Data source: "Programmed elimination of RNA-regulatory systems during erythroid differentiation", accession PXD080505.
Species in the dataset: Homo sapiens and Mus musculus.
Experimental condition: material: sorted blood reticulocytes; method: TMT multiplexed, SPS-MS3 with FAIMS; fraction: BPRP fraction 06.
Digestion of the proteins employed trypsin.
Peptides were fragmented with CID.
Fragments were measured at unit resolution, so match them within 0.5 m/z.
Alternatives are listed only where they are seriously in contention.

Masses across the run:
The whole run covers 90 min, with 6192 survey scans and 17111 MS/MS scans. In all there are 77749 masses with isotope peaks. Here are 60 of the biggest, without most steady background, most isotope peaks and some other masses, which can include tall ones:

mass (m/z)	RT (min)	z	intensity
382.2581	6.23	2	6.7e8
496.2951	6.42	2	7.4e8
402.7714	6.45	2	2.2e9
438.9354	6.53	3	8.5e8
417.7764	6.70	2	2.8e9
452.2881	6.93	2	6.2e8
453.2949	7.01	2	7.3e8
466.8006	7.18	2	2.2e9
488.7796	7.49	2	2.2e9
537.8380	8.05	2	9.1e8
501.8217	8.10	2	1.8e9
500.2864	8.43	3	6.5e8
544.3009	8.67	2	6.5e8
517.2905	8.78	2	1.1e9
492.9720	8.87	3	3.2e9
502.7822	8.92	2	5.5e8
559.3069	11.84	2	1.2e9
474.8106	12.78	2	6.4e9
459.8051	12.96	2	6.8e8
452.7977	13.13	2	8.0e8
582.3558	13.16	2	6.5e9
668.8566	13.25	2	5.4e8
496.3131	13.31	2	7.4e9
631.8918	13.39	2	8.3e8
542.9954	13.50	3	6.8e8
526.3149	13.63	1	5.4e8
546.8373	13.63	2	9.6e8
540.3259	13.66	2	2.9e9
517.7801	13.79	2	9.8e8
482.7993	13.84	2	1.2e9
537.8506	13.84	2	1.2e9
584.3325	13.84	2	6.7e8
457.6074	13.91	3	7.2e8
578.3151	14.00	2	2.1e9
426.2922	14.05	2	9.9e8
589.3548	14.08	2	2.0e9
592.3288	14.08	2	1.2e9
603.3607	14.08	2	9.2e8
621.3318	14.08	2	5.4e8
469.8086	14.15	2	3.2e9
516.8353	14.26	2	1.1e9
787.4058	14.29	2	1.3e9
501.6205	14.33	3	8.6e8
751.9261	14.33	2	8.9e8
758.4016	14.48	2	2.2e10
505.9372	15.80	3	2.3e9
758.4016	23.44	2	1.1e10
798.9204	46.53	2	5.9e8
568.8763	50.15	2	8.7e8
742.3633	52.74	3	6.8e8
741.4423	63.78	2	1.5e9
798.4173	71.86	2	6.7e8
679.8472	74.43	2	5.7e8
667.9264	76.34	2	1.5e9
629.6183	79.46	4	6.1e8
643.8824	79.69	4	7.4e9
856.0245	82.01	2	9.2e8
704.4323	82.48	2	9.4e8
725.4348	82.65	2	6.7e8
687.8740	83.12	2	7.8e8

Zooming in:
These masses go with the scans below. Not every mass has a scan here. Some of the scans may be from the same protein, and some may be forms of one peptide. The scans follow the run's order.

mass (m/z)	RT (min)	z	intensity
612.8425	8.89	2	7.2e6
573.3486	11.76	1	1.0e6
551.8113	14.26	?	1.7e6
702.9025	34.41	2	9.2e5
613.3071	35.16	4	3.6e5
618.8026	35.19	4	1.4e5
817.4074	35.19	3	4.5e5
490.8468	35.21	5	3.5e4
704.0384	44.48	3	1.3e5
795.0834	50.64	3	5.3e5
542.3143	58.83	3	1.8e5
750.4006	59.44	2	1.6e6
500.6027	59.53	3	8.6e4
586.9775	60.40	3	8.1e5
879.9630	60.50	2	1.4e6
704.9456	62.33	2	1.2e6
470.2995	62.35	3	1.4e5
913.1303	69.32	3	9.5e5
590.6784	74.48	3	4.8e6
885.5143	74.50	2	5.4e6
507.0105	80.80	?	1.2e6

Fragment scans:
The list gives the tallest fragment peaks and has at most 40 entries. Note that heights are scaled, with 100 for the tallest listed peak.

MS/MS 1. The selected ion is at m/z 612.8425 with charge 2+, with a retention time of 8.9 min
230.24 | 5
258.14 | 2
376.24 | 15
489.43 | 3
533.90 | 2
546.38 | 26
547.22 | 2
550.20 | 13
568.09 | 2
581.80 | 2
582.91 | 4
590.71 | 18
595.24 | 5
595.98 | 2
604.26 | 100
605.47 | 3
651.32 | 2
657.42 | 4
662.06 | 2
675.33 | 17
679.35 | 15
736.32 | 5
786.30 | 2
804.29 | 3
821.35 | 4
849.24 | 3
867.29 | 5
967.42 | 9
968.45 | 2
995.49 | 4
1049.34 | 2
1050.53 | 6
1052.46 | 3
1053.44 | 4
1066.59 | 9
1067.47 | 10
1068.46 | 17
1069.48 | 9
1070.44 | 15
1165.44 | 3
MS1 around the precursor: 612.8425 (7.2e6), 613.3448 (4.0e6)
Peaks accounted for: 376.24 is y1 +K(+229.16) | 489.43 is y2 +L | 546.38 is y3 +G | 675.33 is y4 +E | 804.29 is y5 +E | 967.42 is y6 +Y | 1068.46 is y7 +T | 258.14 is b2 +RT | 550.20 is b4 +YE | 679.35 is b5 +E | 736.32 is b6 +G | 849.24 is b7 +L | 657.42 is y4-H2O | 786.30 is y5-H2O | 1050.53 is y7-H2O | 230.24 is a2 | 821.35 is a7 | 604.26 is p-H2O²⁺ | 547.22 is y3 isotope | 968.45 is y6 isotope | 1069.48 is y7 isotope
Top hit: RTYEEGLK(+229.16)
Match probability: 99%

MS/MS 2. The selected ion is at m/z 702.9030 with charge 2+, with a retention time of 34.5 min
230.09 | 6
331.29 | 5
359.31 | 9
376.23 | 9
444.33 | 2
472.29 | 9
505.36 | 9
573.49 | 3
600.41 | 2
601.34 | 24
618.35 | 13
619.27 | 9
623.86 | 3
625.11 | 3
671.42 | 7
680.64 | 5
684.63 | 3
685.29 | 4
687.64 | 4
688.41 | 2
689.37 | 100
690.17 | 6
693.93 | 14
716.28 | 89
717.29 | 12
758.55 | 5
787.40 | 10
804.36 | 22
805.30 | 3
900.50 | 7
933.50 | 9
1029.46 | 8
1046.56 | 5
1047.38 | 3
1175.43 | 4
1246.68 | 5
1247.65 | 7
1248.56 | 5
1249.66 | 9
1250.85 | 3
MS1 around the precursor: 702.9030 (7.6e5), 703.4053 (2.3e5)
Peaks accounted for: 376.23 is y1 +K(+229.16) | 505.36 is y2 +E | 689.37 is y4 +LA | 804.36 is y5 +D | 1046.56 is y7 +EL | 601.34 is b3 +(+229.16)-EEL | 716.28 is b4 +D | 1029.46 is b7 +LAE | 671.42 is y4-H2O | 787.40 is y5-NH3 | 331.29 is a1 | 359.31 is b1 or y1-NH3 | 693.93 is p-H2O²⁺ | 717.29 is b4 isotope | 805.30 is y5 isotope | 1047.38 is y7 isotope
Top hit: (+229.16)-EELDLAEK(+229.16)
Match probability: 80%
Not ruled out: (+229.16)-EELDALEK(+229.16) - 10%
The order of two neighbouring residues is in doubt.

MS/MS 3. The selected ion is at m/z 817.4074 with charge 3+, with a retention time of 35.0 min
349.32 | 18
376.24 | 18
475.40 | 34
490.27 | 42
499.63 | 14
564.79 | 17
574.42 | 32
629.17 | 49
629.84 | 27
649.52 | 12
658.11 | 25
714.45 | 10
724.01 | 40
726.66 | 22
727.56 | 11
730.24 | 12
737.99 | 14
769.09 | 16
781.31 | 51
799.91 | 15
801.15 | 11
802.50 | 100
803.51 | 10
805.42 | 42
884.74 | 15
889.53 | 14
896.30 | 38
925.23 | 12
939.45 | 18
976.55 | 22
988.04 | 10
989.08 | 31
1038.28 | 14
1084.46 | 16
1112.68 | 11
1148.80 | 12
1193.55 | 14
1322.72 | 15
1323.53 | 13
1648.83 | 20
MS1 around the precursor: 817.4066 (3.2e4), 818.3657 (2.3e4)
Peaks accounted for: 376.24 is y1 +K(+229.16) | 475.40 is y2 +V | 574.42 is y3 +V | 802.50 is y5 +PM | 889.53 is y6 +S | 976.55 is y7 +S | 1193.55 is y9 +GC(+57.02) | 1322.72 is y10 +E | 349.32 is b4²⁺ | 896.30 is b6 +AQ | 499.63 is b7²⁺ +T | 564.79 is b8²⁺ +M | 629.17 is b9²⁺ +E | 658.11 is b10²⁺ +G | 737.99 is b11²⁺ +C(+57.02) | 781.31 is b12²⁺ +S | 1648.83 is b13 +S | 1038.28 is b17²⁺ | 769.09 is y12-H2O²⁺ | 803.51 is y5 isotope | 1323.53 is y10 isotope
Top hit: (+229.16)-AMHQAQTMEGC(+57.02)SSPMVVK(+229.16)
Match probability: 99%

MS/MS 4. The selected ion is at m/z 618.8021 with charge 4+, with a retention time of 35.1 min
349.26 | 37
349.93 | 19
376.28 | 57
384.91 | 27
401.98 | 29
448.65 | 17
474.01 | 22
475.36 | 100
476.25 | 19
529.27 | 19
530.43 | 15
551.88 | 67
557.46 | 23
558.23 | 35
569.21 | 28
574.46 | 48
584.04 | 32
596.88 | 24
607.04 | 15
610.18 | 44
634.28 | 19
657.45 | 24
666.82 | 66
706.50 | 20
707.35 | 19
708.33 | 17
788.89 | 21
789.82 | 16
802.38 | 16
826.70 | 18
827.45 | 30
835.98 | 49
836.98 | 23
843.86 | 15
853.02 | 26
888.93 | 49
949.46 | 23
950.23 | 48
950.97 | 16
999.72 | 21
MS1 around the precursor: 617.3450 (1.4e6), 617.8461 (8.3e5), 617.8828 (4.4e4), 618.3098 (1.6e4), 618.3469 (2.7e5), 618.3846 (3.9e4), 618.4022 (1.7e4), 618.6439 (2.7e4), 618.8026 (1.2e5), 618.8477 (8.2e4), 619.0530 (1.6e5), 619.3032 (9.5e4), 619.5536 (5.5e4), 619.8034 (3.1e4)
Relative to scan 3, the neutral mass is about 21.98 Da heavier. The peaks in common include scan 3's b4²⁺, y1, y2, y3 and y5.
Peaks accounted for: 376.28 is y1 +K(+229.16) | 475.36 is y2 +V | 574.46 is y3 +V | 802.38 is y5 +PM | 401.98 is y5²⁺ | 788.89 is y12²⁺ | 853.02 is y13²⁺ +Q | 349.26 is b4²⁺ | 384.91 is b5²⁺ +A | 448.65 is b6²⁺ +Q | 835.98 is b13²⁺ | 950.23 is b15²⁺ +PM | 999.72 is b16²⁺ +V | 557.46 is y3-NH3 | 476.25 is y2 isotope
Top hit: (+229.16)-AMHQAQTMEGC(+57.02)SSPMVVK(+229.16) with a sodium ion in place of a proton (+21.982 Da); the site is not settled
Match probability: 90%

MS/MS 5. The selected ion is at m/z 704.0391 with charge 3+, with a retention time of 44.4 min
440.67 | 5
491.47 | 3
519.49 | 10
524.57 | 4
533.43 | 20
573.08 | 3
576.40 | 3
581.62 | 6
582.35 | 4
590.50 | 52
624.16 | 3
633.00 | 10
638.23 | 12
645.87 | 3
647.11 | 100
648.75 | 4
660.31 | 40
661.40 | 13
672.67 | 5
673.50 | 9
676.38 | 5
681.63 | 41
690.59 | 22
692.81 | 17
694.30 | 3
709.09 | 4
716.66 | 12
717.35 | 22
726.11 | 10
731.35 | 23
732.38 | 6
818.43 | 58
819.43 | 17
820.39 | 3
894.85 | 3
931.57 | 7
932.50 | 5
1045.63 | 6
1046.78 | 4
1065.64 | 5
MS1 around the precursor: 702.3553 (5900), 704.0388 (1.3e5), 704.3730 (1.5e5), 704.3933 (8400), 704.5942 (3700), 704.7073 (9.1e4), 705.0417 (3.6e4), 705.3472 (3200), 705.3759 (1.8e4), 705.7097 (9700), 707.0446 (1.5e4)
Peaks accounted for: 660.31 is y5 | 731.35 is y6 +A | 818.43 is y7 +S | 931.57 is y8 +L | 1045.63 is y9 +N | 673.50 is y12²⁺ +DGQ | 1065.64 is b8 | 533.43 is b8²⁺ | 590.50 is b9²⁺ +N | 647.11 is b10²⁺ +L | 690.59 is b11²⁺ +S | 726.11 is b12²⁺ +A | 681.63 is b11-H2O²⁺ | 638.23 is b10-H2O²⁺ or b10-NH3²⁺ | 717.35 is b12-NH3²⁺ or b12-H2O²⁺ | 661.40 is y5 isotope | 732.38 is y6 isotope | 819.43 is y7 isotope | 932.50 is y8 isotope | 1046.78 is y9 isotope
Top hit: (+229.16)-HLGNNDGQNLSAPLQFR
Match probability: 99%

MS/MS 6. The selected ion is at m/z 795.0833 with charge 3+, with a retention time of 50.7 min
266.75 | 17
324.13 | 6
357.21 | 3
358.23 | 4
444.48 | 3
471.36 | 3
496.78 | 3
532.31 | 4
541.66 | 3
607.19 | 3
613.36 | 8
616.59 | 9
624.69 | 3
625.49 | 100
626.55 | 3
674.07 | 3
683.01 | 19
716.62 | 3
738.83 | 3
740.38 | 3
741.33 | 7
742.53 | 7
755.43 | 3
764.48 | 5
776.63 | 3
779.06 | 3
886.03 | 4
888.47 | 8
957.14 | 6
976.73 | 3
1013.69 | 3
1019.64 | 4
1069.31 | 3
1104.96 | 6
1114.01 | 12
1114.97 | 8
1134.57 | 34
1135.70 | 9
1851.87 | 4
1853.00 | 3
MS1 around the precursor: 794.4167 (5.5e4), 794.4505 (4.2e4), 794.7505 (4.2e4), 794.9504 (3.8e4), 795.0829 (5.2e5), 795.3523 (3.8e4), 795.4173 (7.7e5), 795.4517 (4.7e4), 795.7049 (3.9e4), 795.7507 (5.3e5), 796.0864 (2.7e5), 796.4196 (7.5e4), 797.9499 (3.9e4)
Peaks accounted for: 532.31 is y2 +K(+229.16)R | 266.75 is y2²⁺ | 324.13 is y3²⁺ +D | 776.63 is y4 +E | 496.78 is y6²⁺ +SE | 625.49 is y9²⁺ +GSL | 683.01 is y10²⁺ +N(+0.98) | 886.03 is y13²⁺ +QFM | 957.14 is y15²⁺ +AA | 1013.69 is y16²⁺ +L | 358.23 is b1 +(+229.16)-Q | 471.36 is b2 +L | 613.36 is b4 +AA | 741.33 is b5 +Q | 888.47 is b6 +F | 1019.64 is b7 +M | 1134.57 is b8 +N(+0.98) | 1851.87 is b15 | 1104.96 is b16²⁺ +K(+229.16) | 616.59 is y9-H2O²⁺ | 674.07 is y10-H2O²⁺ | 1135.70 is b8 isotope | 1853.00 is b15 isotope
Top hit: (+229.16)-QLAAQFMN(+0.98)GSLSEEDK(+229.16)R
Match probability: 99%

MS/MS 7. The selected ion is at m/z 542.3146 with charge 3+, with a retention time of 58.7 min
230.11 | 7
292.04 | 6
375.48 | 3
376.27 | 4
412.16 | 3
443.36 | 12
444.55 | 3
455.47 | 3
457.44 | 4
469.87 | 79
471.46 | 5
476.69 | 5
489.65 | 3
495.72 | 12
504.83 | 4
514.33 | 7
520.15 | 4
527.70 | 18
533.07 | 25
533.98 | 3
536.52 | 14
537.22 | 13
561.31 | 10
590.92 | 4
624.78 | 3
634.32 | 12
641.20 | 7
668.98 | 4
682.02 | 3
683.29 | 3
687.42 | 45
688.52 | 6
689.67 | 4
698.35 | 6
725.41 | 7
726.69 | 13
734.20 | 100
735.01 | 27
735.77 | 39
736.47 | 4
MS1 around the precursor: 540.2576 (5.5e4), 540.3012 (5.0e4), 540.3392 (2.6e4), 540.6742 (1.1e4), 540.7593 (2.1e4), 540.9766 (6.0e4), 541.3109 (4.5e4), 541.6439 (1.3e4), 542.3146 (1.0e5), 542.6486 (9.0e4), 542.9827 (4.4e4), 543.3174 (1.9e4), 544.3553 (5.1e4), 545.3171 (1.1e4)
Peaks accounted for: 376.27 is y1 +K(+229.16) | 561.31 is y3 +QG | 469.87 is y6²⁺ +ILE(+21.98) | 590.92 is y8²⁺ +LE | 687.42 is b4 | 457.44 is b6²⁺ +IL | 533.07 is b7²⁺ +E(+21.98) | 536.52 is p-H2O³⁺ | 688.52 is b4 isotope
Top hit: (+229.16)-NTLEILEQGK(+229.16) with a sodium ion in place of a proton (+21.982 Da) (unlocalised)
Match probability: 60%
Not ruled out: (+229.16)-NLGPSRRSPGTPR as its M+1 isotope - 15%; none of these - 25%
More than one peptide fits the precursor and some of the fragments.

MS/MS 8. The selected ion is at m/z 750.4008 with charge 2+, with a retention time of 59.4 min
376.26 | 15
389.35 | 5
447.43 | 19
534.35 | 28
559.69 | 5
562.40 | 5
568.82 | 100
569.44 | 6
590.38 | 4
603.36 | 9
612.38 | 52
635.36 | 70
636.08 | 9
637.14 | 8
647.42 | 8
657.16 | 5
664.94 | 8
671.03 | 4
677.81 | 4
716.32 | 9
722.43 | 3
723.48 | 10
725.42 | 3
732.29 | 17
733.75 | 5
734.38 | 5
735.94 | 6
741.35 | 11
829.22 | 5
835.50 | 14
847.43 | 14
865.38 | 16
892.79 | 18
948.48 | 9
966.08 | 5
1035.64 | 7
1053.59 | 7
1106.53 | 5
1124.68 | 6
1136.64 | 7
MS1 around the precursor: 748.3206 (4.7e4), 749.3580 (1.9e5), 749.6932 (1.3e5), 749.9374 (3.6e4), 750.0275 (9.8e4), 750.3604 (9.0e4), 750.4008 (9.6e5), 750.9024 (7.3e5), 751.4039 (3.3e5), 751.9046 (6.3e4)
Peaks accounted for: 376.26 is y1 +K(+229.16) | 447.43 is y2 +A | 534.35 is y3 +S | 635.36 is y4 +T | 835.50 is y6 +SI | 1136.64 is y9 +PFG | 568.82 is y9²⁺ | 612.38 is y10²⁺ +S | 865.38 is b8 | 1053.59 is b10 +TS | 1124.68 is b11 +A | 603.36 is y10-H2O²⁺ | 590.38 is b5-H2O | 647.42 is b6-H2O | 734.38 is b7-H2O | 847.43 is b8-H2O | 948.48 is b9-H2O | 1106.53 is b11-H2O | 741.35 is p-H2O²⁺
Top hit: EFSPFGSITSAK(+229.16)
Match probability: 99%

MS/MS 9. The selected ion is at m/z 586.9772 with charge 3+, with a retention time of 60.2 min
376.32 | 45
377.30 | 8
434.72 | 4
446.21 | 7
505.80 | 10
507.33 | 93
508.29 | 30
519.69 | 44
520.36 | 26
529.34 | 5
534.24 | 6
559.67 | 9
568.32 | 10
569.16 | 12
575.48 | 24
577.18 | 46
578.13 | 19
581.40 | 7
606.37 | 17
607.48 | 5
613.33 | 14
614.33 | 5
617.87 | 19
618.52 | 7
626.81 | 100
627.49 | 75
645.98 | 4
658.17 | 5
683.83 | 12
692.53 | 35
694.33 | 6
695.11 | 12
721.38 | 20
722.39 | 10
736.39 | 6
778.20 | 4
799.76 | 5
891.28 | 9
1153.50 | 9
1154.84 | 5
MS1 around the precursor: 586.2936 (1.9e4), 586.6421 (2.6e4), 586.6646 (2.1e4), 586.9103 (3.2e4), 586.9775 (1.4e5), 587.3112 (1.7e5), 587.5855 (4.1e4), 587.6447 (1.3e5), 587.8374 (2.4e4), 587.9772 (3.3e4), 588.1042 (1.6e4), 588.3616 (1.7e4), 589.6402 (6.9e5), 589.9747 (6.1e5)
Peaks accounted for: 376.32 is y1 +K(+229.16) | 507.33 is y2 +M | 606.37 is y3 +V | 721.38 is y4 +D | 434.72 is y5²⁺ +F | 529.34 is b3 +(+229.16)-ALD | 891.28 is b6 +TM(+15.99)N | 446.21 is b6²⁺ | 519.69 is b7²⁺ +F | 1153.50 is b8 +D | 577.18 is b8²⁺ | 626.81 is b9²⁺ +V | 692.53 is b10²⁺ +M | 613.33 is b4-NH3 | 568.32 is b8-H2O²⁺ | 617.87 is b9-H2O²⁺ | 377.30 is y1 isotope | 508.29 is y2 isotope | 607.48 is y3 isotope | 614.33 is b4-NH3 isotope | 722.39 is y4 isotope
Top hit: (+229.16)-ALDTM(+15.99)NFDVMK(+229.16)
Match probability: 99%

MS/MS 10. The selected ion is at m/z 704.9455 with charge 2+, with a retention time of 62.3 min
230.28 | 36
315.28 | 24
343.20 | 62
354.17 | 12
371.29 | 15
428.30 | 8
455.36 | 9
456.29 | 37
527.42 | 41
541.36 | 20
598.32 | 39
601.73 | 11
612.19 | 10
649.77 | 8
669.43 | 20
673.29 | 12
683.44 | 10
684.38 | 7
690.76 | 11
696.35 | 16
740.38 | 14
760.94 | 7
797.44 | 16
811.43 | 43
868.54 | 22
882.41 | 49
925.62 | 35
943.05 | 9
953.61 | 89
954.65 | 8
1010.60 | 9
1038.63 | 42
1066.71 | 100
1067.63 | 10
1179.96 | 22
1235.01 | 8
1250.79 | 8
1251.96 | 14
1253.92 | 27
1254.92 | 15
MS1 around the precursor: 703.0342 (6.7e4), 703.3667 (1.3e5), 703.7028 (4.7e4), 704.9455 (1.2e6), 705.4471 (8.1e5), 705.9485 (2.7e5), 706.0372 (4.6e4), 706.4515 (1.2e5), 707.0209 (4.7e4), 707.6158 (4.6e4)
Peaks accounted for: 371.29 is y3 +PVR | 541.36 is y5 +GL | 740.38 is y7 +QA | 811.43 is y8 +A | 882.41 is y9 +A | 953.61 is y10 +A | 1066.71 is y11 +I | 343.20 is b1 +(+229.16)-L | 456.29 is b2 +I | 527.42 is b3 +A | 598.32 is b4 +A | 669.43 is b5 +A | 797.44 is b6 +Q | 868.54 is b7 +A | 925.62 is b8 +G | 1038.63 is b9 +L | 354.17 is y3-NH3 | 315.28 is a1 | 428.30 is a2 | 1010.60 is a9 | 954.65 is y10 isotope | 1067.63 is y11 isotope
Top hit: (+229.16)-LIAAAQAGLPVR
Match probability: 99%

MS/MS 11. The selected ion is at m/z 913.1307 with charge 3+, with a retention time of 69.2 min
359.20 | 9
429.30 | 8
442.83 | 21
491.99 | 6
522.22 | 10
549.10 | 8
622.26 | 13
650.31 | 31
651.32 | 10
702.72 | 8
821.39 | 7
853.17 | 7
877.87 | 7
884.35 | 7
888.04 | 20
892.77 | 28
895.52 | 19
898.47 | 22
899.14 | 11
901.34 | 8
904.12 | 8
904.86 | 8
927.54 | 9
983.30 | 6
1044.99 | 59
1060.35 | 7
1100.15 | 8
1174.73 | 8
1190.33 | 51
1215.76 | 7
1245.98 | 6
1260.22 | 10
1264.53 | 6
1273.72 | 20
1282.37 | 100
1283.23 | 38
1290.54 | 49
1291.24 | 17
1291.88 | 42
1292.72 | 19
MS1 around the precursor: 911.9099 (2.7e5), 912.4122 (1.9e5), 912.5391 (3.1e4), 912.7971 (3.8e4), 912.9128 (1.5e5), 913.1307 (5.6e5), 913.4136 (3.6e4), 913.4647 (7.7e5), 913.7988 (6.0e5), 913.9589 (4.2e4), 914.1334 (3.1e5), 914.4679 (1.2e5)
Peaks accounted for: 821.39 is y15²⁺ | 877.87 is y16²⁺ +I | 927.54 is y17²⁺ +V | 1044.99 is y19²⁺ +PH | 1190.33 is y21²⁺ +YQ | 359.20 is b1 +(+229.16)-E | 522.22 is b2 +Y | 650.31 is b3 +Q | 884.35 is b5 +PH | 442.83 is b5²⁺ | 549.10 is b7²⁺ +VI | 1282.37 is b21²⁺ | 622.26 is a3 | 651.32 is b3 isotope
Top hit: (+229.16)-EYQPHVIVSTTGPNPFNTLTDR, carrying a sodium ion in place of a proton (+21.982 Da) at an undetermined site
Match probability: 40%
Not ruled out: none of these - 60%

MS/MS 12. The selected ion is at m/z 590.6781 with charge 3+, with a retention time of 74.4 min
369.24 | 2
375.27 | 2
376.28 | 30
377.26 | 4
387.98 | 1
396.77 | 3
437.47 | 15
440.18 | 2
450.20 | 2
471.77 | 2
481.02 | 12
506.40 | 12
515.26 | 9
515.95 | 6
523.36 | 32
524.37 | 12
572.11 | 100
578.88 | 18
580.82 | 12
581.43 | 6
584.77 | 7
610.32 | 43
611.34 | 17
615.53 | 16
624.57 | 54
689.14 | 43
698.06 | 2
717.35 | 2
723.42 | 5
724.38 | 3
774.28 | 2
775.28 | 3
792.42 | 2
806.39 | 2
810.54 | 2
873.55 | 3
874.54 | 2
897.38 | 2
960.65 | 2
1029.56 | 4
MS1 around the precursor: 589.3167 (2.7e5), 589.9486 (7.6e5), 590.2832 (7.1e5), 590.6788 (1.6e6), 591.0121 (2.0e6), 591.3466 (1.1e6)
Peaks accounted for: 376.28 is y1 +K(+229.16) | 523.36 is y2 +F | 610.32 is y3 +S | 723.42 is y4 +L | 810.54 is y5 +S | 717.35 is b5 | 873.55 is b7 +GV | 437.47 is b7²⁺ | 481.02 is b8²⁺ +S | 580.82 is b10²⁺ +SL | 624.57 is b11²⁺ +S | 698.06 is b12²⁺ +F | 506.40 is y2-NH3 | 471.77 is b8-H2O²⁺ | 1029.56 is b9-H2O | 515.26 is b9-H2O²⁺ | 572.11 is b10-H2O²⁺ | 615.53 is b11-H2O²⁺ | 689.14 is b12-H2O²⁺ | 584.77 is p-H2O³⁺ | 377.26 is y1 isotope | 611.34 is y3 isotope | 724.38 is y4 isotope
Top hit: (+229.16)-GYPGLGVSSLSFK(+229.16)
Match probability: 99%

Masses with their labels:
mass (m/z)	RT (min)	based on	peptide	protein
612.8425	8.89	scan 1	RTYEEGLK(+229.16)	Stip1
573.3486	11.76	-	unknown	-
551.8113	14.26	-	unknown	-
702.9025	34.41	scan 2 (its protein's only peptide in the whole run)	(+229.16)-EELDLAEK(+229.16) (uncertain)	BRD8, if the peptide is right (rests on one peptide)
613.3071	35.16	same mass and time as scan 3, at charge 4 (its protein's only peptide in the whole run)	(+229.16)-AMHQAQTMEGC(+57.02)SSPMVVK(+229.16)	Celf1 (rests on one peptide)
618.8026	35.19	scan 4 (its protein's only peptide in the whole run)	(+229.16)-AMHQAQTMEGC(+57.02)SSPMVVK(+229.16) with a sodium ion in place of a proton (+21.982 Da) (unlocalised)	Celf1 (rests on one peptide)
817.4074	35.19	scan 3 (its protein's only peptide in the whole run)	(+229.16)-AMHQAQTMEGC(+57.02)SSPMVVK(+229.16)	Celf1 (rests on one peptide)
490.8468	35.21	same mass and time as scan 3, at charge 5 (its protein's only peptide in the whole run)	(+229.16)-AMHQAQTMEGC(+57.02)SSPMVVK(+229.16)	Celf1 (rests on one peptide)
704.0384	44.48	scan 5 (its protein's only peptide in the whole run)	(+229.16)-HLGNNDGQNLSAPLQFR	Isyna1 (rests on one peptide)
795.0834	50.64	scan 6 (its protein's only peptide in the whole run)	(+229.16)-QLAAQFMN(+0.98)GSLSEEDK(+229.16)R	Bid (rests on one peptide)
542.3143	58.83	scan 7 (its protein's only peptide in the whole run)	(+229.16)-NTLEILEQGK(+229.16) with a sodium ion in place of a proton (+21.982 Da); the site is not settled (uncertain)	Tstd3, if the peptide is right (rests on one peptide)
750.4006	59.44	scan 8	EFSPFGSITSAK(+229.16)	Pabpc4
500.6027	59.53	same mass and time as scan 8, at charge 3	EFSPFGSITSAK(+229.16)	Pabpc4
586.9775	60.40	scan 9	(+229.16)-ALDTM(+15.99)NFDVMK(+229.16)	Pabpc4
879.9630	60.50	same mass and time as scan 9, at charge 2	(+229.16)-ALDTM(+15.99)NFDVMK(+229.16)	Pabpc4
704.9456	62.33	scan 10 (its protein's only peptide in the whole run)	(+229.16)-LIAAAQAGLPVR	Reps2 (rests on one peptide)
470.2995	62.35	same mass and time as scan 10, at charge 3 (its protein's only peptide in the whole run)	(+229.16)-LIAAAQAGLPVR	Reps2 (rests on one peptide)
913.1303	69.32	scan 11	(+229.16)-EYQPHVIVSTTGPNPFNTLTDR plus a sodium ion in place of a proton (+21.982 Da), site not determined (only a guess)	Add1, if the peptide is right
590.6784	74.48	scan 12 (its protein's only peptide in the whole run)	(+229.16)-GYPGLGVSSLSFK(+229.16)	Wdr6 (rests on one peptide)
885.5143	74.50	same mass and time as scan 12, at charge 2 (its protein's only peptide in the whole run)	(+229.16)-GYPGLGVSSLSFK(+229.16)	Wdr6 (rests on one peptide)
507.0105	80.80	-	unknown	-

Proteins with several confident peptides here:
- Scans 8 and 9: 2 peptides of Polyadenylate-binding protein (Pabpc4, Q6PHQ9). These scans cover residues 68-78 and 313-324 of its 660 residues.